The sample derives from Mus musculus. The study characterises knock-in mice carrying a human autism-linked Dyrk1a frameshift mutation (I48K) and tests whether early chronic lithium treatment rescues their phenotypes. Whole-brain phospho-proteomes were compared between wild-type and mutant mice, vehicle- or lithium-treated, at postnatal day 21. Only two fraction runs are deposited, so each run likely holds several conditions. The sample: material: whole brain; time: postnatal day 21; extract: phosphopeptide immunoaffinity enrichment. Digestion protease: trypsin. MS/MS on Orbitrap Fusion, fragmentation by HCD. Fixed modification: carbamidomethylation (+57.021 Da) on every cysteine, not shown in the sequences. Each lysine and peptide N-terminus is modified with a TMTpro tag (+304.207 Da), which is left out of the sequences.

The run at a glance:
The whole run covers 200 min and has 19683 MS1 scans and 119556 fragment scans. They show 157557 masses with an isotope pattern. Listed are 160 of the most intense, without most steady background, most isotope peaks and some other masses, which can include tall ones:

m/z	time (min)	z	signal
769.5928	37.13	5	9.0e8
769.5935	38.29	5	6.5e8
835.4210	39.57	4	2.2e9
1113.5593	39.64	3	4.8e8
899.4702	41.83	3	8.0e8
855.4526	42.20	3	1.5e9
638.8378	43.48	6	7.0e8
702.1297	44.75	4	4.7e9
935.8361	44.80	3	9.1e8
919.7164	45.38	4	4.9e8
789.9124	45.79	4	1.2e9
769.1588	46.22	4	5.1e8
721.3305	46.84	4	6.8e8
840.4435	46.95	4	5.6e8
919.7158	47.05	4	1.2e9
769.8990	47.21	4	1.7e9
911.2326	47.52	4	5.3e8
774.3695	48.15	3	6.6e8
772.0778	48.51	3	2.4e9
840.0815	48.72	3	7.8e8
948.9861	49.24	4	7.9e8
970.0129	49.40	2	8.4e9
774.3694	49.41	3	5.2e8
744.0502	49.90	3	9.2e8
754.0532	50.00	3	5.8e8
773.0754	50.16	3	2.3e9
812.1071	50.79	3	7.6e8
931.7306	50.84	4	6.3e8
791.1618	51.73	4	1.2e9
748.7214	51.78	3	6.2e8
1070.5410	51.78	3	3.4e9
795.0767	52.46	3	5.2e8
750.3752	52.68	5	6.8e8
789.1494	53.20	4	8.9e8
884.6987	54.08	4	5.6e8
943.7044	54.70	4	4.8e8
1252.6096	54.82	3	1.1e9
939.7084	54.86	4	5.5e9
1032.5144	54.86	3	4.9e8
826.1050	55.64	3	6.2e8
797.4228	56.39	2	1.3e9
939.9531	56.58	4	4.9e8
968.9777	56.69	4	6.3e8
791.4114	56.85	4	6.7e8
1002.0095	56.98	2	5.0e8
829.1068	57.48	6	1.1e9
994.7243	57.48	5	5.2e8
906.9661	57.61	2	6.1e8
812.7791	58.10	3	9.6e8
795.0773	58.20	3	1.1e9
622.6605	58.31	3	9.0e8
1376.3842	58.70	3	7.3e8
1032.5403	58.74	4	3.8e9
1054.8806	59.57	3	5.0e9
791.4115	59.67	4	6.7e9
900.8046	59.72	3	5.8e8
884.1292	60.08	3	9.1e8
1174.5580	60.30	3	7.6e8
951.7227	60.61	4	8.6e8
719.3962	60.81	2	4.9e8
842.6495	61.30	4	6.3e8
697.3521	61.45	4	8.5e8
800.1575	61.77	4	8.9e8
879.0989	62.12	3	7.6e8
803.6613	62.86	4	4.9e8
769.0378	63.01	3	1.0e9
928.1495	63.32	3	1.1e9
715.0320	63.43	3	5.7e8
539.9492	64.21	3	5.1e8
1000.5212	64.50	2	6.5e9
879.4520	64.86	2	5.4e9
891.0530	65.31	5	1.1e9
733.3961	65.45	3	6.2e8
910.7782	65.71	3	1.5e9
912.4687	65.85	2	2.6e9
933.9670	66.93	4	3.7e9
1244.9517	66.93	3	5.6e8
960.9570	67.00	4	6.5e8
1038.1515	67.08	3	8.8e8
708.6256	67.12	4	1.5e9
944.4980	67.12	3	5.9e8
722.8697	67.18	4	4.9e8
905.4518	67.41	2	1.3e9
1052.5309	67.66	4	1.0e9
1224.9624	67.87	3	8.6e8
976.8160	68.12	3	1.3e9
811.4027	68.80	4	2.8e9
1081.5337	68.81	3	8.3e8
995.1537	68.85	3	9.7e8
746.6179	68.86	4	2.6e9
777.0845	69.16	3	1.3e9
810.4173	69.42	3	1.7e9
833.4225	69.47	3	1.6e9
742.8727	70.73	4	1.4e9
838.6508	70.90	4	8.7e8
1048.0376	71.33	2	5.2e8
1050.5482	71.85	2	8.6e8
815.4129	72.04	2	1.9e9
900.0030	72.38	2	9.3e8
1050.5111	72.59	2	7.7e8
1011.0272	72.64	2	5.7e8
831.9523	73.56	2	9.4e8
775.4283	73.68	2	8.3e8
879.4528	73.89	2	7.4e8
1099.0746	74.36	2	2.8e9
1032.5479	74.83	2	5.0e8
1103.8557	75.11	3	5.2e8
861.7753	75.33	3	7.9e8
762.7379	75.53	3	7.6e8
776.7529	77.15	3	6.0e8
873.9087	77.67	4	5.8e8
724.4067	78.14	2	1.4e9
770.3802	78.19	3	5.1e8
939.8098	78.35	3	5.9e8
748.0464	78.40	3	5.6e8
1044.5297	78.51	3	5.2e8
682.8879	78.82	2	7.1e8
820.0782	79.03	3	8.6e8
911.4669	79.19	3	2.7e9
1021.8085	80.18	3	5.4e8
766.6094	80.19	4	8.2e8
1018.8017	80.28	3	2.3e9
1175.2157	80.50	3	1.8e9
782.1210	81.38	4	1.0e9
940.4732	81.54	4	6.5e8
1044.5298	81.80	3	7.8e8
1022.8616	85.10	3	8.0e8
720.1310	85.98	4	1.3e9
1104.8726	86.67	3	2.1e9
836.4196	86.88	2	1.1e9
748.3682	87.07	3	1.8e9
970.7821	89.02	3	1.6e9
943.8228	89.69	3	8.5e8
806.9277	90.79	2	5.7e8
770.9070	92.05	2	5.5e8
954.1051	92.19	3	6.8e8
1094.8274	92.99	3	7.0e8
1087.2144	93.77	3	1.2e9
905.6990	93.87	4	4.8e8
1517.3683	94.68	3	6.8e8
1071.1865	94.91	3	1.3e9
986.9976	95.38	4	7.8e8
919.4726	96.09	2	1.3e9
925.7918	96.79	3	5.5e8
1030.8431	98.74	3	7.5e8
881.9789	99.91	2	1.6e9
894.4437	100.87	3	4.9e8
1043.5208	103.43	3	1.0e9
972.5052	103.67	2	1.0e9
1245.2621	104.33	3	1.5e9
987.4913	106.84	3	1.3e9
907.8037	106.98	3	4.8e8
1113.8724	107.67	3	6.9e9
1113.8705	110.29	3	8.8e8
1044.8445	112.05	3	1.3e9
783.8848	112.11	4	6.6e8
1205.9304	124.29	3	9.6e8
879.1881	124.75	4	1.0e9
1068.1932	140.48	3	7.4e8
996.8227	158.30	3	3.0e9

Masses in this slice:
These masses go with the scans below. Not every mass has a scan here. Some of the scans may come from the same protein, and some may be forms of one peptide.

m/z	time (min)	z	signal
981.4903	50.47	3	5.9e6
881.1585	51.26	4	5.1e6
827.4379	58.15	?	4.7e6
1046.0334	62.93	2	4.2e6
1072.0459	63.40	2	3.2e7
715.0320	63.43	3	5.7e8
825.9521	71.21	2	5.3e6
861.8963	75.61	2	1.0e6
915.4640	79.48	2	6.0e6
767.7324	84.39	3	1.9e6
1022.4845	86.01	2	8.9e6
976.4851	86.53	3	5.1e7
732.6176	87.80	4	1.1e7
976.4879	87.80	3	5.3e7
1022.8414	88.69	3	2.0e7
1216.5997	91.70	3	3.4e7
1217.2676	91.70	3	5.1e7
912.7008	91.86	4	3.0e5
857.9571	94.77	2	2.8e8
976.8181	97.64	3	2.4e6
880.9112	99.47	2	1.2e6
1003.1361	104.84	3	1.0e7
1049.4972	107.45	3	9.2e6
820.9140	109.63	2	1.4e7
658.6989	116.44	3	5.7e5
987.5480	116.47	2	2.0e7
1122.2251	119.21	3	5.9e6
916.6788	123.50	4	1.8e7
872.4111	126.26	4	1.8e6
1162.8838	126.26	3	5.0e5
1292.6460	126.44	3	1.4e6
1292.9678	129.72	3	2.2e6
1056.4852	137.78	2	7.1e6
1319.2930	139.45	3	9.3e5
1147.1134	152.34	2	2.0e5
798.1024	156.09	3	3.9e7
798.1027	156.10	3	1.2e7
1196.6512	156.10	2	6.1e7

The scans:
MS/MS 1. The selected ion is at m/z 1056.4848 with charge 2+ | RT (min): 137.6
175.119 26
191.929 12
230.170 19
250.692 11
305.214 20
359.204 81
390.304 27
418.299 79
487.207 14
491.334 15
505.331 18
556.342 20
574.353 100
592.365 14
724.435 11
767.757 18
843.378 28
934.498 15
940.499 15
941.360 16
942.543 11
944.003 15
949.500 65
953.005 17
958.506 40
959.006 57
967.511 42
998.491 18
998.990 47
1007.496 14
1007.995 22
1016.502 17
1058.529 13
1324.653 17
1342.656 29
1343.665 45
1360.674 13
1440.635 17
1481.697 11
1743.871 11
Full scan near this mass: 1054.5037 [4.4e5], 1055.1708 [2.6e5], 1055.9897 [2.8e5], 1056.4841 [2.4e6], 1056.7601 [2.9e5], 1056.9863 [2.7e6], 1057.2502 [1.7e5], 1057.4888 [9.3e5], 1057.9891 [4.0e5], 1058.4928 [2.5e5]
Annotation:
b3-H3PO4 574.353
y3 359.204
b1 418.299
y13-H3PO4 M+1 1343.665
y13-H3PO4 1342.656
y8-H3PO4 843.378
a1 390.304
y1 175.119
precursor-H3PO4 2+ M+1 1007.995
tag ion 305.214
b2 505.331
y13 1440.635
y8 941.360
precursor-H3PO4 2+ 1007.496
b7 1058.529
Proposed peptide: LSS(ph)PAAFLPACSS(ph)PSR
Match probability: 0.80
Close rivals: LSS(ph)PAAFLPACS(ph)SPSR (prob. 0.10)
The peaks do not settle the modification site.
Protein: C2 domain-containing protein 5 (C2cd5, Q7TPS5)

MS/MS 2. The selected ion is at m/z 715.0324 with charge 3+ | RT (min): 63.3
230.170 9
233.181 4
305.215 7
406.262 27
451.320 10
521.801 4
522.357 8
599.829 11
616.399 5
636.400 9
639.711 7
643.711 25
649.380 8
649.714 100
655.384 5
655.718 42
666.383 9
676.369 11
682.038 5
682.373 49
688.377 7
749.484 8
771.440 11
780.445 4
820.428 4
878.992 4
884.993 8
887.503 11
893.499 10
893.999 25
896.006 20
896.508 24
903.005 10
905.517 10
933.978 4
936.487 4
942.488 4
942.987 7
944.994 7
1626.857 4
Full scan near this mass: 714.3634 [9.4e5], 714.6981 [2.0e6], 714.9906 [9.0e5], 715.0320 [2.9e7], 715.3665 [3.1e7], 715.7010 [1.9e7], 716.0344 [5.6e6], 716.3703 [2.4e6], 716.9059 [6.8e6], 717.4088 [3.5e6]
Annotation:
precursor-H3PO4 3+ 682.373
b1 406.262
y1 451.320
y3 636.400
y4 749.484
y2 522.357
tag ion 305.215
b3 616.399
b7-H3PO4 2+ 521.801
y12-H3PO4 2+ 820.428
Proposed peptide: TPLS(ph)NSRSS(ph)LNAK
Match probability: 0.35
Close rivals: TPLS(ph)NSRS(ph)SLNAK (prob. 0.25); TPLSNS(ph)RSS(ph)LNAK (prob. 0.15); TPLSNS(ph)RS(ph)SLNAK (prob. 0.10)
The peaks do not settle the modification site.
Protein: A-type voltage-gated potassium channel KCND2 (Kcnd2, Q9Z0V2)

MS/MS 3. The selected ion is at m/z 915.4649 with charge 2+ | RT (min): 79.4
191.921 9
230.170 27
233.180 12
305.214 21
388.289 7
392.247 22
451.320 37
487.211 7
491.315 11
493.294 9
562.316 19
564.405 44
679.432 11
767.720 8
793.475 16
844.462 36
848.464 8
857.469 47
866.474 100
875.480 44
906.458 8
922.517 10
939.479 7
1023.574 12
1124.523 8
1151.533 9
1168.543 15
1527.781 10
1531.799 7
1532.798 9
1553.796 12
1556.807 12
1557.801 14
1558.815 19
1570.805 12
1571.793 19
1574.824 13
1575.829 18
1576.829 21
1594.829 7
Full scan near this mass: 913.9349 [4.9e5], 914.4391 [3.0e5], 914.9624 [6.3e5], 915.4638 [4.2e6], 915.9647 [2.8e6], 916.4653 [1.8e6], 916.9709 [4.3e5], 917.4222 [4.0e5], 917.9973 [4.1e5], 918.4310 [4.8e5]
Annotation:
precursor-H3PO4 2+ 866.474
y2 564.405
y1 451.320
b1 392.247
tag ion 305.214
b3-H3PO4 562.316
y4 793.475
b8-H3PO4 1168.543
y6 1023.574
y3 679.432
y5 922.517
b2 493.294
precursor-H2O 2+ 906.458
b6-H3PO4 939.479
Proposed peptide: STS(ph)FTENDLK
Match probability: 0.98
Close rivals: none
Protein: Synaptopodin (Synpo, Q8CC35)

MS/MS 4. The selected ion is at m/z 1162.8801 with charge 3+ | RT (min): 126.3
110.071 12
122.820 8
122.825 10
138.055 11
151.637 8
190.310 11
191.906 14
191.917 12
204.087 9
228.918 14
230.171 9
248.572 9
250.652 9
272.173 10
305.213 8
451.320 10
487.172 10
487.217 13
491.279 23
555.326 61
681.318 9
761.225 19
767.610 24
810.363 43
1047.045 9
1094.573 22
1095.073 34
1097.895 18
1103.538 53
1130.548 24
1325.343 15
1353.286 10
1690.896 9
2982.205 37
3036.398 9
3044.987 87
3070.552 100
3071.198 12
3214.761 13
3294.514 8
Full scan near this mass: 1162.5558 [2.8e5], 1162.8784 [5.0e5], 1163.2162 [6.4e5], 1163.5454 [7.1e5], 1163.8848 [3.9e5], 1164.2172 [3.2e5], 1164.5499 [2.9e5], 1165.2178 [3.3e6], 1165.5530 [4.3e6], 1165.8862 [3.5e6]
Annotation:
y5 555.326
b7-H3PO4 1103.538
b4 810.363
y20-H3PO4 2+ M+1 1095.073
y20-H3PO4 2+ 1094.573
imm(H) 110.071
y2 272.173
b3 681.318
y15 1690.896
tag ion 305.213
b26-H2O 3294.514
Proposed peptide: SCEEPLT(ph)PPPHS(ph)PTSMLQLIHDPVSPR
Match probability: 0.55
Close rivals: none of these (prob. 0.45)
Protein: Lysine-specific demethylase 2A (Kdm2a, P59997), if the peptide is right

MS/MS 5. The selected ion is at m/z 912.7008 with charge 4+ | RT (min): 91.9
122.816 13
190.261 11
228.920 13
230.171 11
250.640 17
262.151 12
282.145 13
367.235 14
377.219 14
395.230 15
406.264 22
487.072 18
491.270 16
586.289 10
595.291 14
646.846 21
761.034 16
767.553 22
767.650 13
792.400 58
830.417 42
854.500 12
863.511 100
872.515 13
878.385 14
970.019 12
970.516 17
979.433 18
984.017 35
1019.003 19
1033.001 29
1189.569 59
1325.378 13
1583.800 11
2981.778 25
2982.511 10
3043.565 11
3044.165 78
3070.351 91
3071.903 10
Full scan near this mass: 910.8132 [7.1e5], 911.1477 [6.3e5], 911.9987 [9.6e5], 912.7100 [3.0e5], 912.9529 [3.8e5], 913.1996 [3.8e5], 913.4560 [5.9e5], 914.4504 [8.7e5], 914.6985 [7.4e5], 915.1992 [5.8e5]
Annotation:
y11 1189.569
y15 2+ 792.400
b14-H3PO4 2+ 830.417
b17-H3PO4 2+ 984.017
b17 2+ 1033.001
b1 406.264
b10 2+ 646.846
y9 979.433
LPPS internal 395.230
y11 2+ 595.291
y8 878.385
PPS internal 282.145
y2 262.151
y15 1583.800
y11-H2O 2+ 586.289
Proposed peptide: TPASSSETARPSNS(ph)PPLPPSLPLTGTAEEESR
Match probability: 0.45
Close rivals: TPAS(ph)SSETARPSNSPPLPPSLPLTGTAEEESR (prob. 0.15); TPASS(ph)SETARPSNSPPLPPSLPLTGTAEEESR (prob. 0.10); TPASSSETARPS(ph)NSPPLPPSLPLTGTAEEESR (prob. 0.10); none of these (prob. 0.20)
The peaks do not settle the modification site.
Protein: Echinoderm microtubule-associated protein-like 4 (Eml4, Q3UMY5), if the peptide is right

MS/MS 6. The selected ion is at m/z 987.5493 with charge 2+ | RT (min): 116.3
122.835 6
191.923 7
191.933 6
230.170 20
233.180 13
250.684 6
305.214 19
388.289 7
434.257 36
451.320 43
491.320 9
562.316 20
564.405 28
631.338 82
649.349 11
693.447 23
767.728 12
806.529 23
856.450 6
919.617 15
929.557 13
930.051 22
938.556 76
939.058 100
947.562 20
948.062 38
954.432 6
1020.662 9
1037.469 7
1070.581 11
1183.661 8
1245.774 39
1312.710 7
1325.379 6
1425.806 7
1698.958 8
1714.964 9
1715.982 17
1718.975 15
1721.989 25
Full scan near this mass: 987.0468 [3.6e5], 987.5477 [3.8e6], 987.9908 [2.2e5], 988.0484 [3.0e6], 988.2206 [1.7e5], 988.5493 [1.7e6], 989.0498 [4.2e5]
Annotation:
precursor-H3PO4 2+ M+1 939.058
b3-H3PO4 631.338
precursor-H3PO4 2+ 938.556
y1 451.320
y8 1245.774
b1 434.257
y2 564.405
y3 693.447
y4 806.529
b2 562.316
tag ion 305.214
y5 919.617
b7-H3PO4 1070.581
y6 1020.662
b8-H3PO4 1183.661
b9-H3PO4 1312.710
b6-H2O 1037.469
b5-H3PO4 856.450
b5 954.432
Proposed peptide: EQS(ph)PQTLLELK
Match probability: 0.99
Close rivals: none
Protein: Protein phosphatase 1 regulatory inhibitor subunit 16B (Ppp1r16b, Q8VHQ3)

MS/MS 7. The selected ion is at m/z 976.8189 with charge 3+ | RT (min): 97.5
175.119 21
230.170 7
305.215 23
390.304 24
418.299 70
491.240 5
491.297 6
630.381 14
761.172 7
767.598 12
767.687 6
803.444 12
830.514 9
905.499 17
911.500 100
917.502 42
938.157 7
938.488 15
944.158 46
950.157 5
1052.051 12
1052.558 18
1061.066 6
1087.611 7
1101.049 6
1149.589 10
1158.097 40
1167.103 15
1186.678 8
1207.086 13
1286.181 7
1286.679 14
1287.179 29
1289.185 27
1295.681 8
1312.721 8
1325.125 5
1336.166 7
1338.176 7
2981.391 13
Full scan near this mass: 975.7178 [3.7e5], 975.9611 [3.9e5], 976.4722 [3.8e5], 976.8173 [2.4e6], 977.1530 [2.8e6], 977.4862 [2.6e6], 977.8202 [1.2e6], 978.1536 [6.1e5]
Annotation:
b1 418.299
precursor-H3PO4 3+ 944.158
a1 390.304
tag ion 305.215
y1 175.119
b3 630.381
y22-H3PO4 2+ 1207.086
y14-H3PO4 2+ 803.444
y7 830.514
y10 1186.678
y12-H3PO4 1312.721
y9 1087.611
b18-H3PO4 2+ 1101.049
Proposed peptide: IPN(deam)ANVS(ph)GSHRGS(ph)VQELSTIQIR
Match probability: 0.90
Close rivals: none
Protein: A-type voltage-gated potassium channel KCND2 (Kcnd2, Q9Z0V2)

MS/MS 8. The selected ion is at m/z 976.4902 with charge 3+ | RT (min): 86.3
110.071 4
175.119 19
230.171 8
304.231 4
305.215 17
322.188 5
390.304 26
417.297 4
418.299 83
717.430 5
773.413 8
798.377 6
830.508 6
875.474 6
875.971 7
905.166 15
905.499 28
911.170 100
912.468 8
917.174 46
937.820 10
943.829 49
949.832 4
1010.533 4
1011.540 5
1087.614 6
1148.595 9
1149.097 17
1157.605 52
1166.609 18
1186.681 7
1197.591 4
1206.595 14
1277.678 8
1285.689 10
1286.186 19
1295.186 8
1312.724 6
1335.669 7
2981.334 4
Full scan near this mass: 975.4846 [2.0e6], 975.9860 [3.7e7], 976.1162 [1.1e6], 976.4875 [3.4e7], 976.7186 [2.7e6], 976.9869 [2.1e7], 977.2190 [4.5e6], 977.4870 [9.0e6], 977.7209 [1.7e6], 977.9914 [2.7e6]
Relative to scan 7, this peptide measures about 0.99 Da lighter. Shared peaks include scan 7's b1, y1, y7, y9 and y10.
Annotation:
b1 418.299
precursor-H3PO4 3+ 943.829
a1 390.304
y1 175.119
tag ion 305.215
b9-H2O 1206.595
y10 1186.681
y11-H2O 1335.669
y16-H3PO4 2+ M+1 875.971
y9 1087.614
y7 830.508
y16-H3PO4 2+ 875.474
y12-H3PO4 1312.724
y6 717.430
imm(H) 110.071
Proposed peptide: IPNANVS(ph)GSHRGS(ph)VQELSTIQIR
Match probability: 0.70
Close rivals: IPNANVS(ph)GS(ph)HRGSVQELSTIQIR (prob. 0.15); none of these (prob. 0.15)
The peaks do not settle the modification site.
Protein: A-type voltage-gated potassium channel KCND2 (Kcnd2, Q9Z0V2)

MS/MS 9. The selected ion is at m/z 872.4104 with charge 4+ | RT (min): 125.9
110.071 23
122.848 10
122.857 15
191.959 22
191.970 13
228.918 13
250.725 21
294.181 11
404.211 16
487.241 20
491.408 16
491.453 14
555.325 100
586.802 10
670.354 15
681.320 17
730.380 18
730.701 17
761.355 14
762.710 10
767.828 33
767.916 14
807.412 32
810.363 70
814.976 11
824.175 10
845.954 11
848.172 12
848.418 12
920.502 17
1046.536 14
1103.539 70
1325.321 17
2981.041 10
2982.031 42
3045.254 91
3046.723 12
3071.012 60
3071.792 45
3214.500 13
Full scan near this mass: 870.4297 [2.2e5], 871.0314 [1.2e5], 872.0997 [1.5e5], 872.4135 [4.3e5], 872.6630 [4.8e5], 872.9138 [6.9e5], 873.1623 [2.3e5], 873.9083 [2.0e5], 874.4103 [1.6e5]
Annotation:
y5 555.325
b7-H3PO4 1103.539
b4 810.363
y7 807.412
imm(H) 110.071
y8 920.502
b3 681.320
y7 2+ 404.211
y6 670.354
y15 2+ 845.954
y20 3+ 762.710
Proposed peptide: SCEEPLT(ph)PPPHS(ph)PTSMLQLIHDPVSPR
Match probability: 0.85
Close rivals: none of these (prob. 0.15)
Protein: Lysine-specific demethylase 2A (Kdm2a, P59997)

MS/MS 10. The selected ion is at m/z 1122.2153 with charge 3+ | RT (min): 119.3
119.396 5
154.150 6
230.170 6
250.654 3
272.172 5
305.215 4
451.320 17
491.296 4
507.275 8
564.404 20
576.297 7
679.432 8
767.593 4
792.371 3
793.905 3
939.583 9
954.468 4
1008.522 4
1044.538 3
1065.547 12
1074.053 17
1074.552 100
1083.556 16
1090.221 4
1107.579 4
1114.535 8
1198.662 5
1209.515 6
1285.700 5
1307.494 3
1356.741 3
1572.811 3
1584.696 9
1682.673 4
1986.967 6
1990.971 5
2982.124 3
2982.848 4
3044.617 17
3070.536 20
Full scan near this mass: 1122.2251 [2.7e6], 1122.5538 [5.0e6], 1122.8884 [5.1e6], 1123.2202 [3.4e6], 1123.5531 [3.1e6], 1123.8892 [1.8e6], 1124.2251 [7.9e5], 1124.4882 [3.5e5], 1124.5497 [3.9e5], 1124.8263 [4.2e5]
Annotation:
y2 272.172
y9-H3PO4 954.468
b8 1107.579
b7 1008.522
tag ion 305.215
b12 2+ 793.905
Proposed peptide: ASESITDVHLNDLATSQILPSNESVS(ph)PR
Match probability: 0.30
Close rivals: ASESITDVHLNDLATS(ph)QILPSNESVSPR (prob. 0.10); ASESITDVHLNDLATSQILPSNES(ph)VSPR (prob. 0.05); ASESITDVHLNDLATSQILPS(ph)NESVSPR (prob. 0.05); none of these (prob. 0.50)
The peaks do not settle the modification site.
Protein: Ubiquitin carboxyl-terminal hydrolase 33 (Usp33, Q8R5K2), if the peptide is right

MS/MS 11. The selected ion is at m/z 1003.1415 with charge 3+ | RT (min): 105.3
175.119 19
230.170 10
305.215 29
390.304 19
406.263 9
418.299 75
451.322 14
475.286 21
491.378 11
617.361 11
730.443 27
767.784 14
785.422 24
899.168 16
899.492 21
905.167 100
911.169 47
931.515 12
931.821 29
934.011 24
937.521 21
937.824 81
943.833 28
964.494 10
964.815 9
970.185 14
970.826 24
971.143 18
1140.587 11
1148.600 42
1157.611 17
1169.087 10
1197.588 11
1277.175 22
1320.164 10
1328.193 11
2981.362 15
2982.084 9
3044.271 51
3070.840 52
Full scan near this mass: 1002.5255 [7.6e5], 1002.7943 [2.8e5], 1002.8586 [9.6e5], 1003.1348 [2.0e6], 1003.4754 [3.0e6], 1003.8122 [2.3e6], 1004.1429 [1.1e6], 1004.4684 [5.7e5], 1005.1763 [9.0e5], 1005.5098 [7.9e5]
Annotation:
b1 418.299
tag ion 305.215
y1 175.119
a1 390.304
Proposed peptide: IPNANVS(ph)GSHRGSVQELS(ph)T(ph)IQIR
Match probability: 0.05
Close rivals: IPNANVS(ph)GSHRGS(ph)VQELS(ph)TIQIR (prob. 0.05); CICRPGFAPT(ph)HQPHHCAPARPR (prob. 0.05); IPNANVS(ph)GS(ph)HRGSVQELS(ph)TIQIR (prob. 0.05); none of these (prob. 0.80)
Protein: A-type voltage-gated potassium channel KCND2 (Kcnd2, Q9Z0V2), if the peptide is right

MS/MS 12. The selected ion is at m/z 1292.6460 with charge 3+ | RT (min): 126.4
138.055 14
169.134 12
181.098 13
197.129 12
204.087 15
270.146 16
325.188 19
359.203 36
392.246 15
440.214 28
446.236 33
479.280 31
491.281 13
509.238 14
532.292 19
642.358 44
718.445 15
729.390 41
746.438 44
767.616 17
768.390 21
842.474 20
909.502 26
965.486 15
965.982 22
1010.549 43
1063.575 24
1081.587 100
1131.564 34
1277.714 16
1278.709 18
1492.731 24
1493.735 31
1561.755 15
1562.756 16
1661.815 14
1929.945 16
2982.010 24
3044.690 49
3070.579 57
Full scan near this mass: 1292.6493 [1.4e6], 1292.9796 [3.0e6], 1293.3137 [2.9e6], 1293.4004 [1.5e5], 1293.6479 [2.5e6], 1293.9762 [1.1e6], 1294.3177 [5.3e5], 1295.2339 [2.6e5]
Annotation:
b8 1081.587
y6 642.358
b5 746.438
b7 1010.549
y7 729.390
y3 359.203
y11 1131.564
y4 446.236
b2 479.280
y14 M+1 1493.735
PVQD internal 440.214
b6 909.502
b8-H2O 1063.575
y14 1492.731
y19-H3PO4 2+ M+1 965.982
y8 842.474
PVQ internal 325.188
b10 M+1 1278.709
y15-H3PO4 M+1 1562.756
TAP internal 270.146
y19-H3PO4 1929.945
b10 1277.714
y19-H3PO4 2+ 965.486
b1 392.246
y15-H3PO4 1561.755
a5 718.445
PV internal 197.129
PV-CO internal 169.134
Proposed peptide: SSPGLYTAPVQDSLQPTAVS(ph)PTYSSDISPVSPSR
Match probability: 0.85
Close rivals: none of these (prob. 0.15)
Protein: Synaptopodin (Synpo, Q8CC35)

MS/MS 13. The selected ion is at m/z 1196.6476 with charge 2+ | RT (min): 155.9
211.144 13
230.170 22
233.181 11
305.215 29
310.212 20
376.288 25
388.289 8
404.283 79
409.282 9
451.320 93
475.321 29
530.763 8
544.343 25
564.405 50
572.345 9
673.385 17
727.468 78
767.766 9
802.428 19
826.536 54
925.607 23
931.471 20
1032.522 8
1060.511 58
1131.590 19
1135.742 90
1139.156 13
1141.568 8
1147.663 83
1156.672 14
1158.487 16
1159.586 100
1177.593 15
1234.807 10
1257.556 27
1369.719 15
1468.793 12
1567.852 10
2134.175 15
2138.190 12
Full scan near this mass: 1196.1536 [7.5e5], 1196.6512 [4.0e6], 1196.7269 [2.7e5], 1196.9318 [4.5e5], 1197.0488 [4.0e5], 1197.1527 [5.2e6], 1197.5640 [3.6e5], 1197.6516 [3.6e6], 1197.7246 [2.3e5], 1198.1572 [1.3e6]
Annotation:
b8-H3PO4 1159.586
y1 451.320
y7 1135.742
precursor-H3PO4 2+ 1147.663
b1 404.283
y3 727.468
b7-H3PO4 1060.511
y4 826.536
y2 564.405
tag ion 305.215
b2 475.321
b8 1257.556
a1 376.288
b3-H3PO4 544.343
y5 925.607
VPL internal 310.212
b6-H3PO4 931.471
b5-H3PO4 802.428
b4-H3PO4 673.385
b7 1158.487
b10-H3PO4 1369.719
PL internal 211.144
b11-H3PO4 1468.793
y8 1234.807
b12-H3PO4 1567.852
VPLV internal 409.282
PLVVY internal 572.345
Proposed peptide: VAS(ph)EEEEVPLVVYLK
Match probability: 0.99
Close rivals: none
Protein: Synaptopodin (Synpo, Q8CC35)

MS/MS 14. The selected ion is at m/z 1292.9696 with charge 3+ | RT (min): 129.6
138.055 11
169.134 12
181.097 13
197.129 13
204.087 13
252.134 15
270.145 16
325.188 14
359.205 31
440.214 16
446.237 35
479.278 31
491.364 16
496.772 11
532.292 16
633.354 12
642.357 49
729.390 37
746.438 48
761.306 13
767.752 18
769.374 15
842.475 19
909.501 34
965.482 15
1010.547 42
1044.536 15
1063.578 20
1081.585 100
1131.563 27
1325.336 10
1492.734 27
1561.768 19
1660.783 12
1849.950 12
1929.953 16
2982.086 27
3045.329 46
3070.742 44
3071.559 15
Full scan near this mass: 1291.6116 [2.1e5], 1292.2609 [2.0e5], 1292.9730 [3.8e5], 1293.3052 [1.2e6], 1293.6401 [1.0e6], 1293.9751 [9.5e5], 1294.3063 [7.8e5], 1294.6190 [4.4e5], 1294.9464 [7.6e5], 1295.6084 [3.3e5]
Annotation:
b8 1081.585
y6 642.357
b5 746.438
b7 1010.547
y7 729.390
y4 446.237
b6 909.501
b2 479.278
y3 359.205
y14 1492.734
y11 1131.563
b8-H2O 1063.578
y8 842.475
PVQD internal 440.214
TAP internal 270.145
y10 1044.536
TAP-H2O internal 252.134
y19-H3PO4 2+ 965.482
PVQ internal 325.188
PV internal 197.129
PV-CO internal 169.134
b15 1849.950
b4 633.354
Proposed peptide: SSPGLYTAPVQDSLQ(deam)PTAVS(ph)PTYSSDISPVSPSR
Match probability: 0.35
Close rivals: SSPGLYTAPVQDSLQPTAVS(ph)PTYSSDISPVSPSR with an M+1 precursor (prob. 0.35); SSPGLYTAPVQ(deam)DSLQPTAVS(ph)PTYSSDISPVSPSR (prob. 0.20)
A deamidated peptide is hard to tell from a heavier isotope of the unmodified one.
Protein: Synaptopodin (Synpo, Q8CC35)

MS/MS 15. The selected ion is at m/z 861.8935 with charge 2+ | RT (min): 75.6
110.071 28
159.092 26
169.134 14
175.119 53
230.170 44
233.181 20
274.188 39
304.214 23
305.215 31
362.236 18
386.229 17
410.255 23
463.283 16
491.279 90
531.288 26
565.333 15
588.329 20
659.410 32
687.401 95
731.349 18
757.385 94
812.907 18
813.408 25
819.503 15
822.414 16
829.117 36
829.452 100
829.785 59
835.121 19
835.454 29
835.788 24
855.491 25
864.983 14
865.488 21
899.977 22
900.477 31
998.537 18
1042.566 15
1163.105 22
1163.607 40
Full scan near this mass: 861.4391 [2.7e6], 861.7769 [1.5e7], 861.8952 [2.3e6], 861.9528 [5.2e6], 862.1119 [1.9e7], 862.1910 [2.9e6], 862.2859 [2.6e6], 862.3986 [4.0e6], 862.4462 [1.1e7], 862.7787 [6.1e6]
Annotation: -
Proposed peptide: unassigned

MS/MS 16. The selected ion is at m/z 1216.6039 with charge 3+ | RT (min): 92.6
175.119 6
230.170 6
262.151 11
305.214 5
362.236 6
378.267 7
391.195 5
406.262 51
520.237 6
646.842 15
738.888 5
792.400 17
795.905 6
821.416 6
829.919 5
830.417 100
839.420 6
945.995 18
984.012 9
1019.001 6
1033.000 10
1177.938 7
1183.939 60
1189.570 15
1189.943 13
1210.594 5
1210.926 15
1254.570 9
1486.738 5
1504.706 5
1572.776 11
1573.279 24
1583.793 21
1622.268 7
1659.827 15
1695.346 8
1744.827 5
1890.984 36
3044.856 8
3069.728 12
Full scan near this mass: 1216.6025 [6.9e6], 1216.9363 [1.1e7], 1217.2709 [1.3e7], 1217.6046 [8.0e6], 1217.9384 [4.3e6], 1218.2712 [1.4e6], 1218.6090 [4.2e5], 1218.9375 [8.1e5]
Annotation:
b14-H3PO4 2+ 830.417
precursor-H3PO4 3+ 1183.939
b1 406.262
y18 1890.984
y15 1583.793
y18 2+ 945.995
y15 2+ 792.400
y11 1189.570
b10 2+ 646.842
b14-H3PO4 1659.827
precursor-NH3 3+ 1210.926
y2 262.151
b17 2+ 1033.000
b17-H3PO4 2+ 984.012
a1 378.267
b13 2+ 795.905
y4 520.237
y1 175.119
tag ion 305.214
y3 391.195
precursor-H2O 3+ 1210.594
b12 2+ 738.888
y14 1486.738
Proposed peptide: TPASSSETARPSNS(ph)PPLPPSLPLTGTAEEESR
Match probability: 0.90
Close rivals: none
Protein: Echinoderm microtubule-associated protein-like 4 (Eml4, Q3UMY5)

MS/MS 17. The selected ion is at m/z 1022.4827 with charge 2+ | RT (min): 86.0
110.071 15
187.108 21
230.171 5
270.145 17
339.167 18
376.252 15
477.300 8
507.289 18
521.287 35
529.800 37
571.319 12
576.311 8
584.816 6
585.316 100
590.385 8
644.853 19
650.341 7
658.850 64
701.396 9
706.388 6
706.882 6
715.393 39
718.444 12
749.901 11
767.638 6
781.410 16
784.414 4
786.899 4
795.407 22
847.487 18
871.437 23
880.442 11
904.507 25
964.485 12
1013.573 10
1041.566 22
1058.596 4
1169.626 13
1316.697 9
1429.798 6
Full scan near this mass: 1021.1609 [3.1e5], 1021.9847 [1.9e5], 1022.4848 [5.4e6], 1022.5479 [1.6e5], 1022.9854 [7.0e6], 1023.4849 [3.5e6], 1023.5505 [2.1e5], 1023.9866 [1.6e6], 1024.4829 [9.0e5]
Annotation:
b8 2+ 585.316
b9 2+ 658.850
b10 2+ 715.393
b7 2+ 521.287
b6 904.507
b11 2+ 795.407
b7 1041.566
y2 187.108
b5 847.487
y3-H3PO4 270.145
imm(H) 110.071
b1 376.252
b8 1169.626
b4 718.444
b13-H3PO4 2+ 880.442
a7 1013.573
b9 1316.697
b8-H2O 2+ 576.311
b3 590.385
b2 477.300
b9-NH3 2+ 650.341
b10-NH3 2+ 706.882
b10-H2O 2+ 706.388
b11-NH3 2+ 786.899
Proposed peptide: ATLQEGHQFLCST(ph)PA
Match probability: 0.80
Close rivals: ATLQEGHQFLCS(ph)TPA (prob. 0.15)
The peaks do not settle the modification site.
Protein: Bis(5'-nucleosyl)-tetraphosphatase [asymmetrical] (Nudt2, P56380)

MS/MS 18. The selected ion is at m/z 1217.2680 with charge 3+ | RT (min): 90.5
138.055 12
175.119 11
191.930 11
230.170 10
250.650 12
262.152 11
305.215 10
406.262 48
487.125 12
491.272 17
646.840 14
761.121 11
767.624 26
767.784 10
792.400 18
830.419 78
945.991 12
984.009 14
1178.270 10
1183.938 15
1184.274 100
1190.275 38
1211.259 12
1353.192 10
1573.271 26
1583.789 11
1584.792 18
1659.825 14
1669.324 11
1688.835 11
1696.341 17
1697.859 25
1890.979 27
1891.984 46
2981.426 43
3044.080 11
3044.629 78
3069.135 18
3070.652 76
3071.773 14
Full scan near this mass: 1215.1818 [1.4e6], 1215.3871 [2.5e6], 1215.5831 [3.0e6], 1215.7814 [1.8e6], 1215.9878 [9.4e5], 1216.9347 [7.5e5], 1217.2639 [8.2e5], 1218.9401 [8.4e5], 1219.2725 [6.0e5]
Annotation:
precursor-H3PO4 3+ M+1 1184.274
b14-H3PO4 2+ 830.419
b1 406.262
y18 M+1 1891.984
y18 1890.979
y15 2+ 792.400
y15 M+1 1584.792
precursor-H3PO4 3+ 1183.938
b14-H3PO4 1659.825
b10 2+ 646.840
b17-H3PO4 2+ 984.009
y18 2+ 945.991
y1 175.119
y15 1583.789
y2 262.152
tag ion 305.215
Proposed peptide: TPASSSETARPSNS(ph)PPLPPSLPLTGTAEEESR with an M+2 precursor
Match probability: 0.55
Close rivals: none of these (prob. 0.45)
Protein: Echinoderm microtubule-associated protein-like 4 (Eml4, Q3UMY5), if the peptide is right

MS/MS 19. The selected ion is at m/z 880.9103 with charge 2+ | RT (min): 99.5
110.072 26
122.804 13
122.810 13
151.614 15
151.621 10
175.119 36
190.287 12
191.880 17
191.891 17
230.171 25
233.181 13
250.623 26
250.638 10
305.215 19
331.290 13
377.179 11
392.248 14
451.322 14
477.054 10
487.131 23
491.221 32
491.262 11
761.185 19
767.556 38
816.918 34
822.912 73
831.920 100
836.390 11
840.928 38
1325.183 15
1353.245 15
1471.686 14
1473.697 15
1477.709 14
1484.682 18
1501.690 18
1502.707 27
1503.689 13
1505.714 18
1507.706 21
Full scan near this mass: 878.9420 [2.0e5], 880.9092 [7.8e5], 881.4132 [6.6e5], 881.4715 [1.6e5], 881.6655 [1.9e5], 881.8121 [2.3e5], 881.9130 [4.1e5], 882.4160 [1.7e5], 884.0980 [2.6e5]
Annotation:
precursor-H3PO4 2+ 831.920
y1 175.119
tag ion 305.215
b10 1471.686
b1 392.248
y3 377.179
Proposed peptide: SLY(ph)ESFVSSSDR
Match probability: 0.40
Close rivals: SLYES(ph)FVSSSDR (prob. 0.40); SLYESFVSS(ph)SDR (prob. 0.05); none of these (prob. 0.15)
The peaks do not settle the modification site.
Protein: Negative elongation factor E (Nelfe, P19426)

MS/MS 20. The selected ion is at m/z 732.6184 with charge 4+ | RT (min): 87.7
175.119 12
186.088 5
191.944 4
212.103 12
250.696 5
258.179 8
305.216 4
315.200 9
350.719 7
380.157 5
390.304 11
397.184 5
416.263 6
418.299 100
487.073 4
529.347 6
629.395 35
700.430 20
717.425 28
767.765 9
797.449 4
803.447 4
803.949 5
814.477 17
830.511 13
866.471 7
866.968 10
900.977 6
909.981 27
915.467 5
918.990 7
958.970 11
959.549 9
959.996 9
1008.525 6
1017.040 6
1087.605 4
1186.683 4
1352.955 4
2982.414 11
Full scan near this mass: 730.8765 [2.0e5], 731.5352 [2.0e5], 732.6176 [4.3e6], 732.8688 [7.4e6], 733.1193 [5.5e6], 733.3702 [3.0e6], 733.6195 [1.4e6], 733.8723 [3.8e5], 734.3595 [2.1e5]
Compared with scan 7, the neutral mass is about 0.99 Da lighter. Recurring here: scan 7's b1, y1, y7, y9 and y10. Moved by the same mass: scan 7's b3 to 629.395.
Annotation:
b1 418.299
b3 629.395
y6 717.425
b4 700.430
b5 814.477
y7 830.511
y1 175.119
PN internal 212.103
y17-H3PO4 2+ 958.970
a1 390.304
y8 959.549
y3 416.263
y4 529.347
PNAN internal 397.184
NA internal 186.088
y16-H3PO4 2+ 915.467
y14-H3PO4 2+ M+1 803.949
tag ion 305.216
y10 1186.683
y14-H3PO4 2+ 803.447
b5-NH3 797.449
y9 1087.605
Proposed peptide: IPNANVSGS(ph)HRGS(ph)VQELSTIQIR
Match probability: 0.75
Close rivals: IPNANVS(ph)GSHRGS(ph)VQELSTIQIR (prob. 0.20)
The peaks do not settle the modification site.
Protein: A-type voltage-gated potassium channel KCND2 (Kcnd2, Q9Z0V2)

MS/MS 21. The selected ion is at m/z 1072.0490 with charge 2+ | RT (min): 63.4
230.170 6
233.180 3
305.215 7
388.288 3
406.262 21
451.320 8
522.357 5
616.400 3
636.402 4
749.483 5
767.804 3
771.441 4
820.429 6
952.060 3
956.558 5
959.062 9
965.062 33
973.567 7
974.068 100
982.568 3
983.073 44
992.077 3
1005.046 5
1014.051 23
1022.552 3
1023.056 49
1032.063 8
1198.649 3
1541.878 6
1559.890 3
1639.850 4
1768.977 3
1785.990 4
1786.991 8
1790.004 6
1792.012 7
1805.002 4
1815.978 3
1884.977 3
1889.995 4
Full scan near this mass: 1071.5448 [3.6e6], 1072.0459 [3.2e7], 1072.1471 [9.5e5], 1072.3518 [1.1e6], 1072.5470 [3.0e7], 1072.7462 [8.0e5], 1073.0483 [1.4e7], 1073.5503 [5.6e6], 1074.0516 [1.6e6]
Annotation:
precursor-H3PO4 2+ 1023.056
b1 406.262
y1 451.320
tag ion 305.215
y12-H3PO4 2+ 820.429
y4 749.483
y2 522.357
y12-H3PO4 1639.850
y3 636.402
b3 616.400
Proposed peptide: TPLS(ph)NSRSS(ph)LNAK
Match probability: 0.25
Close rivals: TPLS(ph)NSRS(ph)SLNAK (prob. 0.20); TPLS(ph)NS(ph)RSSLNAK (prob. 0.15); TPLSNSRS(ph)S(ph)LNAK (prob. 0.15); none of these (prob. 0.25)
The peaks do not settle the modification site.
Protein: A-type voltage-gated potassium channel KCND2 (Kcnd2, Q9Z0V2), if the peptide is right

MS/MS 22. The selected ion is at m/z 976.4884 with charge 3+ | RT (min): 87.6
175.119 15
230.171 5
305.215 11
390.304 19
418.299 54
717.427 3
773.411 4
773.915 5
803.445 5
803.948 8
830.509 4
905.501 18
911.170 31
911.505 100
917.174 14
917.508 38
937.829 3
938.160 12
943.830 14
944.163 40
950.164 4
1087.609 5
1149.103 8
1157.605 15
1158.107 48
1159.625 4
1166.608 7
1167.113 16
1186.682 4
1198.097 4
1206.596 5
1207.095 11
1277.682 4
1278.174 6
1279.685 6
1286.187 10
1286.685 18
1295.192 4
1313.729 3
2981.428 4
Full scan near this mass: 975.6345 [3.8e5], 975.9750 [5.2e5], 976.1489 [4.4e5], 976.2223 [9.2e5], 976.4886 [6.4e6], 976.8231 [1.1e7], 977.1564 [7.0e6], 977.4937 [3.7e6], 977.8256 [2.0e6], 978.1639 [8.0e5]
Annotation:
b1 418.299
precursor-H3PO4 3+ M+1 944.163
a1 390.304
y1 175.119
precursor-H3PO4 3+ 943.830
tag ion 305.215
y14-H3PO4 2+ M+1 803.948
y9 1087.609
b9-H2O 1206.596
y14-H3PO4 2+ 803.445
y10 1186.682
y7 830.509
y6 717.427
Proposed peptide: IPNANVSGS(ph)HRGS(ph)VQELSTIQIR
Match probability: 0.50
Close rivals: IPNANVS(ph)GSHRGS(ph)VQELSTIQIR (prob. 0.35); none of these (prob. 0.15)
The peaks do not settle the modification site.
Protein: A-type voltage-gated potassium channel KCND2 (Kcnd2, Q9Z0V2)

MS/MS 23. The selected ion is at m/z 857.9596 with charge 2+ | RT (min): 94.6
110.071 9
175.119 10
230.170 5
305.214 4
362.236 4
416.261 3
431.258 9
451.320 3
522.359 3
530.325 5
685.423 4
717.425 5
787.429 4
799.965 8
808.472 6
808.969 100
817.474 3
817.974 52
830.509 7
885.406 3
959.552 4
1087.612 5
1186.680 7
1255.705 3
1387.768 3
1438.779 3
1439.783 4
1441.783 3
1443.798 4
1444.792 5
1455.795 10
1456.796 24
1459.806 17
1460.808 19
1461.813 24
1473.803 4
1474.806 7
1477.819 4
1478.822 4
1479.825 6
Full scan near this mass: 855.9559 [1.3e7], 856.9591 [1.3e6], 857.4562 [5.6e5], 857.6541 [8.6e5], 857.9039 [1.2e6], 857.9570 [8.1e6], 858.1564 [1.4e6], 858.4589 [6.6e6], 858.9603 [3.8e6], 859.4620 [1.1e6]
Relative to scan 7, this peptide measures about 1213.53 Da lighter. The peaks in common include scan 7's y1, y7, y9 and y10.
Annotation:
precursor-H3PO4 2+ 808.969
y1 175.119
b2-H3PO4 431.258
y7 830.509
y10 1186.680
y9 1087.612
b3-H3PO4 530.325
y6 717.425
b1 362.236
tag ion 305.214
y8 959.552
b5-H3PO4 787.429
y11-H3PO4 1255.705
y3 416.261
b5 885.406
Proposed peptide: GS(ph)VQELSTIQIR
Match probability: 0.99
Close rivals: none
Protein: A-type voltage-gated potassium channel KCND2 (Kcnd2, Q9Z0V2)

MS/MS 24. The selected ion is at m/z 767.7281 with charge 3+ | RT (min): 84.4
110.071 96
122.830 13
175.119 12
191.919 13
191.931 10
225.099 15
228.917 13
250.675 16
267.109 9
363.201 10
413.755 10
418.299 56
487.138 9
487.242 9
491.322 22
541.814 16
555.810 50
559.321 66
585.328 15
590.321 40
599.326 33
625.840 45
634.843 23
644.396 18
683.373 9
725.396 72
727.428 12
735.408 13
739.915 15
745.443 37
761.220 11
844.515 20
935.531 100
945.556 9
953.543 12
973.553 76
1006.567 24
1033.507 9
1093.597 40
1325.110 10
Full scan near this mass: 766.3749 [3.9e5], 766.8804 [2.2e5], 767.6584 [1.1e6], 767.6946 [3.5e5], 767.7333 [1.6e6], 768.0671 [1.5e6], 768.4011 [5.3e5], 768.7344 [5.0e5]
Annotation:
y9-H3PO4 935.531
imm(H) 110.071
b6 973.553
y7-H3PO4 725.396
y5 559.321
b1 418.299
b7 2+ 555.810
b9-H2O 2+ 625.840
b8-H2O 2+ 590.321
y11-H3PO4 1093.597
b4 745.443
b8 2+ 599.326
y10-H3PO4 1006.567
b9 2+ 634.843
b5 844.515
b3 644.396
b11 2+ 739.915
HS internal 225.099
y1 175.119
b4-H2O 727.428
y3 363.201
y9 1033.507
b10 2+ 683.373
EH internal 267.109
a6 945.556
Proposed peptide: LPETVEHSAPLPS(ph)PVSTR
Match probability: 0.99
Close rivals: none
Protein: GON-4-like protein (Gon4l, Q9DB00)

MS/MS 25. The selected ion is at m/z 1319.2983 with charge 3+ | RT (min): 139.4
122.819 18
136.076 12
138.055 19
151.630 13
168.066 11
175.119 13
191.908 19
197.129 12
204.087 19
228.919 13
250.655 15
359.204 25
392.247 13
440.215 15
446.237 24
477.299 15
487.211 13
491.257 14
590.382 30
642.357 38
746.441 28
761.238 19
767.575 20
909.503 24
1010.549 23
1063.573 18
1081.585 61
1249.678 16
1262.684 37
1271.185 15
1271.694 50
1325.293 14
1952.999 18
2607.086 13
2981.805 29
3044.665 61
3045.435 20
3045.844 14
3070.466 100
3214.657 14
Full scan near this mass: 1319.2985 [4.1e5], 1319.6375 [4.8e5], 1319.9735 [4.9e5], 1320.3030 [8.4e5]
Annotation:
b8 1081.585
y6 642.357
b5 746.441
y3 359.204
y4 446.237
b6 909.503
b7 1010.549
b8-H2O 1063.573
PVQD internal 440.215
b1 392.247
y1 175.119
imm(Y) 136.076
Proposed peptide: SSPGLYTAPVQDSLQPTAVS(ph)PTYSSDIS(ph)PVSPSR
Match probability: 0.25
Close rivals: SSPGLYTAPVQDSLQPTAVSPTYSS(ph)DIS(ph)PVSPSR (prob. 0.10); SSPGLYTAPVQDSLQPTAVSPTYS(ph)SDIS(ph)PVSPSR (prob. 0.10); SSPGLYTAPVQDS(ph)LQPTAVSPTYSSDIS(ph)PVSPSR (prob. 0.05); none of these (prob. 0.50)
The peaks do not settle the modification site.
Protein: Synaptopodin (Synpo, Q8CC35), if the peptide is right

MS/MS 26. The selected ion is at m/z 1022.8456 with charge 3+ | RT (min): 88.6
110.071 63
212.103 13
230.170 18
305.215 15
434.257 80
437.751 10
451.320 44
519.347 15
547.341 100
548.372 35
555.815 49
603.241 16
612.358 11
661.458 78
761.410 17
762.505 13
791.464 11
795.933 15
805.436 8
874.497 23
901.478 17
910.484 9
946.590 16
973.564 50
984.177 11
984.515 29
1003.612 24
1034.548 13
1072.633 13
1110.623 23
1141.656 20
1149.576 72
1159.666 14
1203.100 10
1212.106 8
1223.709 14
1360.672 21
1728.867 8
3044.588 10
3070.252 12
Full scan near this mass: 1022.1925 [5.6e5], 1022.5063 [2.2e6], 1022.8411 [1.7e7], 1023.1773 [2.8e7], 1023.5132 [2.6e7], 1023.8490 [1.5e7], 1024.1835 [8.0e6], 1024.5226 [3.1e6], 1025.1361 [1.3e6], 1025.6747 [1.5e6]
Annotation:
b2 547.341
b1 434.257
y3 661.458
b7 1149.576
imm(H) 110.071
y1 451.320
y7 1003.612
b9 1360.672
PFNED internal 603.241
y6 946.590
a2 519.347
tag ion 305.215
y9-H3PO4 1159.666
PN internal 212.103
y8-H3PO4 1072.633
y4 762.505
b6 1034.548
b4 791.464
y15-H3PO4 2+ 910.484
Proposed peptide: EIPFNEDPNPNTHSS(ph)GPSTPLK
Match probability: 0.90
Close rivals: EIPFNEDPNPNTHS(ph)SGPSTPLK (prob. 0.05)
The peaks do not settle the modification site.
Protein: C2 domain-containing protein 5 (C2cd5, Q7TPS5)

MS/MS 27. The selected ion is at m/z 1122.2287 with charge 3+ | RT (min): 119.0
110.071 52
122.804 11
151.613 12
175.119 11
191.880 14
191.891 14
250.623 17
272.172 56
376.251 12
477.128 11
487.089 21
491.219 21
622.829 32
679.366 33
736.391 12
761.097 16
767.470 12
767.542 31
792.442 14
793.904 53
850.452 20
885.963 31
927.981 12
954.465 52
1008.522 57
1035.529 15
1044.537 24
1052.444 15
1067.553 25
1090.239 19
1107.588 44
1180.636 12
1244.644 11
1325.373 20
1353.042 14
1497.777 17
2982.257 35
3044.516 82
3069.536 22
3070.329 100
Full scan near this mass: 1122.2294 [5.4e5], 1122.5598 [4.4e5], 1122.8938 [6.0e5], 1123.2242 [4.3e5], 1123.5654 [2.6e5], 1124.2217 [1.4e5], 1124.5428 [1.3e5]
Annotation:
b7 1008.522
y2 272.172
b12 2+ 793.904
imm(H) 110.071
y9-H3PO4 954.465
b8 1107.588
b4 679.366
b9 2+ 622.829
b14 2+ 885.963
y10-H3PO4 1067.553
b13 2+ 850.452
y9 1052.444
b17-NH3 2+ 1035.529
b5 792.442
b11 2+ 736.391
b15-NH3 2+ 927.981
b1 376.251
y11-H3PO4 1180.636
b9 1244.644
y1 175.119
Proposed peptide: ASESITDVHLNDLATSQILPSNESVS(ph)PR
Match probability: 0.75
Close rivals: ASESITDVHLNDLATSQILPSNES(ph)VSPR (prob. 0.15); ASESITDVHLNDLATSQILPS(ph)NESVSPR (prob. 0.05)
The peaks do not settle the modification site.
Protein: Ubiquitin carboxyl-terminal hydrolase 33 (Usp33, Q8R5K2)

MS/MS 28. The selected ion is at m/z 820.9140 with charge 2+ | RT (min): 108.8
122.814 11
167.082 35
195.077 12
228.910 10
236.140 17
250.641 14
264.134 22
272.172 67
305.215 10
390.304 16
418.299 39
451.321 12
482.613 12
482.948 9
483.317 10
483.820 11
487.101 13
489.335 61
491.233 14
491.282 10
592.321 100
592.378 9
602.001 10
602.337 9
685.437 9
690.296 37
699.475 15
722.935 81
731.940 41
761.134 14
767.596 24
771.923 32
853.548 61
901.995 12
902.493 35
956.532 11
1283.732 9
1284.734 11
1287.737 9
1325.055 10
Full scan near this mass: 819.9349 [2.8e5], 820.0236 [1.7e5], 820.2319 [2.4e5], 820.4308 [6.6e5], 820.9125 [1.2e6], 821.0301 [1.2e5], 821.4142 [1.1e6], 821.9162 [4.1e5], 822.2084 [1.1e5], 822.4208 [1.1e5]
Annotation:
y6-H3PO4 592.321
y2 272.172
b2 489.335
b6-H3PO4 853.548
b1 418.299
y6 690.296
precursor-H3PO4 2+ 771.923
a1 390.304
b4 699.475
tag ion 305.215
Proposed peptide: LAPLAT(ph)PPGS(ph)PR
Match probability: 0.90
Close rivals: none
Protein: Voltage-gated potassium channel KCNC3 (Kcnc3, Q63959)

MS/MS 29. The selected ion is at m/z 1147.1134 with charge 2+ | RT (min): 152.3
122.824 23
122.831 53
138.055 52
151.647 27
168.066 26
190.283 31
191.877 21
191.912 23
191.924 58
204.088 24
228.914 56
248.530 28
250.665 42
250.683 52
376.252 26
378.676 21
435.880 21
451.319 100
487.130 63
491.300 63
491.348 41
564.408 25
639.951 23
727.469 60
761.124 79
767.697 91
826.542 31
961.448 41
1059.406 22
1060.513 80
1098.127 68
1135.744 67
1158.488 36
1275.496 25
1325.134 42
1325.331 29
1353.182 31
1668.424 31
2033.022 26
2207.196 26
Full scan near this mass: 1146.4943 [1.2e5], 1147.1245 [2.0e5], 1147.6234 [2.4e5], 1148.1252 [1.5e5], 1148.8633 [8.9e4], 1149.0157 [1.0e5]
Compared with scan 13, the neutral mass is about 99.07 Da lighter. Shared peaks include that scan's y1, y2, y3, y4 and y7. Moved by the same mass: that scan's b2 to 376.252 (b1 here), b7 to 1059.406 (b6 here), b8 to 1158.488 (b7 here).
Annotation:
y1 451.319
b7-H3PO4 1060.513
precursor-H3PO4 2+ 1098.127
y7 1135.744
y3 727.469
b6-H3PO4 961.448
b7 1158.488
y4 826.542
b1 376.252
y2 564.408
b6 1059.406
Proposed peptide: AS(ph)EEEEVPLVVYLK
Match probability: 0.99
Close rivals: none
Protein: Synaptopodin (Synpo, Q8CC35)

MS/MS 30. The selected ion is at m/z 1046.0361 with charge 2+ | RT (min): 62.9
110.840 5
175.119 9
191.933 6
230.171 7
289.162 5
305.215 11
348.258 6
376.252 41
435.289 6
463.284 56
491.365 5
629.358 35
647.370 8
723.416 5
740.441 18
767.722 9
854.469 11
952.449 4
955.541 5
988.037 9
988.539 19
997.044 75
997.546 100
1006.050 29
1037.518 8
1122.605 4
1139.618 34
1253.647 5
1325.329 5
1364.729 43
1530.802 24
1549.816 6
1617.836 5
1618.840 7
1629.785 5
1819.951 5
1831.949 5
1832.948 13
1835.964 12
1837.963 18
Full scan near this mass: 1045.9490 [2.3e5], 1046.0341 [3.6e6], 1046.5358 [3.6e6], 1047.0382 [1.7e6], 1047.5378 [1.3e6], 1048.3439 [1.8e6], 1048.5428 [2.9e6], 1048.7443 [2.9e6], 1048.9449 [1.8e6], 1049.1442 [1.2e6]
Annotation:
precursor-H3PO4 2+ M+1 997.546
precursor-H3PO4 2+ 997.044
b2 463.284
y12 1364.729
b1 376.252
b4-H3PO4 629.358
y10 1139.618
y14-H3PO4 1530.802
y6 740.441
b6-H3PO4 854.469
tag ion 305.215
y1 175.119
precursor-NH3 2+ 1037.518
y15-H3PO4 M+1 1618.840
a1 348.258
a2 435.289
b10-H3PO4 1253.647
y2 289.162
y15-H3PO4 1617.836
y6-NH3 723.416
y8 955.541
b6 952.449
Proposed peptide: ASPS(ph)PQPSSQPLQINR
Match probability: 0.99
Close rivals: none
Protein: Echinoderm microtubule-associated protein-like 4 (Eml4, Q3UMY5)

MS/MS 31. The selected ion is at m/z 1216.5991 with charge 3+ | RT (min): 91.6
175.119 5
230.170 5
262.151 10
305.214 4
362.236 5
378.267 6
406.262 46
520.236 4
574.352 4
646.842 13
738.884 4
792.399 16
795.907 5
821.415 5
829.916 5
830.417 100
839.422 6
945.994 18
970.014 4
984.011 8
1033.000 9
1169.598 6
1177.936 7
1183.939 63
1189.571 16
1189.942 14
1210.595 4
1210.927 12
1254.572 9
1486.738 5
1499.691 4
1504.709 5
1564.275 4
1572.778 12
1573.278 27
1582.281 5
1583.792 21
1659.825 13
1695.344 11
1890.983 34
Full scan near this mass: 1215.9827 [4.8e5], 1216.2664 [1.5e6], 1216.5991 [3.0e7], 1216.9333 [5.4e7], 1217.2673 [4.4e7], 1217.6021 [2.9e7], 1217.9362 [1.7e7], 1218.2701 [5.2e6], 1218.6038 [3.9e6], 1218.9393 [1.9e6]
The same precursor as scan 16. Shared peaks include that scan's y2, y4, y11, y14, y15, y15 2+, y18 and y18 2+.
Annotation:
b14-H3PO4 2+ 830.417
precursor-H3PO4 3+ 1183.939
b1 406.262
y18 1890.983
y15 1583.792
y18 2+ 945.994
y15 2+ 792.399
y11 1189.571
b14-H3PO4 1659.825
b10 2+ 646.842
precursor-NH3 3+ 1210.927
y2 262.151
b17 2+ 1033.000
b17-H3PO4 2+ 984.011
a1 378.267
b13 2+ 795.907
y14 1486.738
y1 175.119
y4 520.236
precursor-H2O 3+ 1210.595
tag ion 305.214
b12 2+ 738.884
b3 574.352
Proposed peptide: TPASSSETARPSNS(ph)PPLPPSLPLTGTAEEESR
Match probability: 0.90
Close rivals: none
Protein: Echinoderm microtubule-associated protein-like 4 (Eml4, Q3UMY5)

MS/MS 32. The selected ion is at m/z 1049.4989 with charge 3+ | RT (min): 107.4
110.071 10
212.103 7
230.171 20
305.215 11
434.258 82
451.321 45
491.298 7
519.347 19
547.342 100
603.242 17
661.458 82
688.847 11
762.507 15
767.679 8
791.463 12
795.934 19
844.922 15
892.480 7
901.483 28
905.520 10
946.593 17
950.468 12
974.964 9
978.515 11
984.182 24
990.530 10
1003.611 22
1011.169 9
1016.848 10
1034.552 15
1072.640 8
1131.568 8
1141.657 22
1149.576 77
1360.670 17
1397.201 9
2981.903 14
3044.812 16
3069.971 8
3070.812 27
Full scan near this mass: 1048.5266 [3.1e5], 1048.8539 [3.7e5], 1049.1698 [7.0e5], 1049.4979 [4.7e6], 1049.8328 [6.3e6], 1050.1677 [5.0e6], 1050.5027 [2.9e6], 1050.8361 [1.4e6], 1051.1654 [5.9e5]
Compared with scan 26, the neutral mass is about 79.96 Da heavier. Shared peaks include that scan's b6, b7, b9, y1, y3, y4, y6 and y7.
Annotation:
b2 547.342
y3 661.458
b1 434.258
b7 1149.576
y1 451.321
y7 1003.611
a2 519.347
PFNED internal 603.242
b9 1360.670
y6 946.593
y4 762.507
y13-H3PO4 2+ 844.922
b6 1034.552
y15-H3PO4 2+ 950.468
b4 791.463
tag ion 305.215
y10-H3PO4 2+ 688.847
imm(H) 110.071
precursor-H3PO4 3+ 1016.848
y8-H3PO4 1072.640
b7-H2O 1131.568
PN internal 212.103
Proposed peptide: EIPFNEDPNPNTHS(ph)S(ph)GPSTPLK
Match probability: 0.90
Close rivals: EIPFNEDPNPNT(ph)HSS(ph)GPSTPLK (prob. 0.05)
The peaks do not settle the modification site.
Protein: C2 domain-containing protein 5 (C2cd5, Q7TPS5)

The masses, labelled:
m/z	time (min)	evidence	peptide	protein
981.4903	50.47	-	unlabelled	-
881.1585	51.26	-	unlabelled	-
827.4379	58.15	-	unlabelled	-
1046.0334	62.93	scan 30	ASPS(ph)PQPSSQPLQINR	Eml4
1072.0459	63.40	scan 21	TPLS(ph)NSRSS(ph)LNAK (only a guess)	Kcnd2, if the peptide is right
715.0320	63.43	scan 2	TPLS(ph)NSRSS(ph)LNAK (site uncertain)	Kcnd2
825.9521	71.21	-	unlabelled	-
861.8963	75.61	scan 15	unlabelled	-
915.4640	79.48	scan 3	STS(ph)FTENDLK	Synpo
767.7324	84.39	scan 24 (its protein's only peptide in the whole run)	LPETVEHSAPLPS(ph)PVSTR	Gon4l (rests on one peptide)
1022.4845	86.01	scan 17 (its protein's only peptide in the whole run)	ATLQEGHQFLCST(ph)PA (site uncertain)	Nudt2 (rests on one peptide)
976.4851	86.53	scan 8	IPNANVS(ph)GSHRGS(ph)VQELSTIQIR (site uncertain)	Kcnd2
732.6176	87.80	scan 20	IPNANVSGS(ph)HRGS(ph)VQELSTIQIR (site uncertain)	Kcnd2
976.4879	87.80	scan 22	IPNANVSGS(ph)HRGS(ph)VQELSTIQIR (site uncertain)	Kcnd2
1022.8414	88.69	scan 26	EIPFNEDPNPNTHSS(ph)GPSTPLK (site uncertain)	C2cd5
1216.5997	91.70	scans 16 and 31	TPASSSETARPSNS(ph)PPLPPSLPLTGTAEEESR	Eml4
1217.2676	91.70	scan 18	TPASSSETARPSNS(ph)PPLPPSLPLTGTAEEESR with an M+2 precursor (uncertain)	Eml4, if the peptide is right
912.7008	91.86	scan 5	TPASSSETARPSNS(ph)PPLPPSLPLTGTAEEESR (only a guess)	Eml4, if the peptide is right
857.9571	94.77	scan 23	GS(ph)VQELSTIQIR	Kcnd2
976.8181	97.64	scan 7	IPN(deam)ANVS(ph)GSHRGS(ph)VQELSTIQIR	Kcnd2
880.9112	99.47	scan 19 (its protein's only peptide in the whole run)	SLY(ph)ESFVSSSDR (site uncertain)	Nelfe (rests on one peptide)
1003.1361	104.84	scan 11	IPNANVS(ph)GSHRGSVQELS(ph)T(ph)IQIR (only a guess)	Kcnd2, if the peptide is right
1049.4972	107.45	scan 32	EIPFNEDPNPNTHS(ph)S(ph)GPSTPLK (site uncertain)	C2cd5
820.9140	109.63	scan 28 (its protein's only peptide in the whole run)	LAPLAT(ph)PPGS(ph)PR	Kcnc3 (rests on one peptide)
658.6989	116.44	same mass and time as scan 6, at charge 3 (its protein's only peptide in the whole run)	EQS(ph)PQTLLELK	Ppp1r16b (rests on one peptide)
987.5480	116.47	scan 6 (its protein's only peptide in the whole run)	EQS(ph)PQTLLELK	Ppp1r16b (rests on one peptide)
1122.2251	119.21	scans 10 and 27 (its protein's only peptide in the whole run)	ASESITDVHLNDLATSQILPSNESVS(ph)PR (site uncertain)	Usp33 (rests on one peptide)
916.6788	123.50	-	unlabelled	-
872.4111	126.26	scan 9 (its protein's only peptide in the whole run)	SCEEPLT(ph)PPPHS(ph)PTSMLQLIHDPVSPR	Kdm2a (rests on one peptide)
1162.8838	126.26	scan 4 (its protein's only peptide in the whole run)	SCEEPLT(ph)PPPHS(ph)PTSMLQLIHDPVSPR (uncertain)	Kdm2a, if the peptide is right (rests on one peptide)
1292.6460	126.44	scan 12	SSPGLYTAPVQDSLQPTAVS(ph)PTYSSDISPVSPSR	Synpo
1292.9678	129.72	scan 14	SSPGLYTAPVQDSLQ(deam)PTAVS(ph)PTYSSDISPVSPSR (uncertain)	Synpo
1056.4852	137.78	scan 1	LSS(ph)PAAFLPACSS(ph)PSR (site uncertain)	C2cd5
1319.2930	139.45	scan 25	SSPGLYTAPVQDSLQPTAVS(ph)PTYSSDIS(ph)PVSPSR (only a guess)	Synpo, if the peptide is right
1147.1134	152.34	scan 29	AS(ph)EEEEVPLVVYLK	Synpo
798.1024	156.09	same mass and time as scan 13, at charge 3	VAS(ph)EEEEVPLVVYLK	Synpo
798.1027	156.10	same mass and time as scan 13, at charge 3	VAS(ph)EEEEVPLVVYLK	Synpo
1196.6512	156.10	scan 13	VAS(ph)EEEEVPLVVYLK	Synpo

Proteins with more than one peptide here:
- Scans 1, 26 and 32: 2 peptides of C2 domain-containing protein 5 (C2cd5, Q7TPS5). These scans cover residues 248-263 and 267-288 of its 1016 residues.
- Scans 2, 7, 8, 20, 22 and 23: 3 peptides of A-type voltage-gated potassium channel KCND2 (Kcnd2, Q9Z0V2). These scans cover residues 540-562 and 567-579 of its 630 residues. Scans 11 and 21 may belong here too.
- Scans 3, 12, 13, 14 and 29: 4 peptides of Synaptopodin (Synpo, Q8CC35). These scans cover residues 132-141, 256-270 and 863-896 of its 929 residues. Scan 25 may belong here too.
- Scans 16, 30 and 31: 2 peptides of Echinoderm microtubule-associated protein-like 4 (Eml4, Q3UMY5). These scans cover residues 143-158 and 895-926 of its 988 residues. Scans 5 and 18 may belong here too.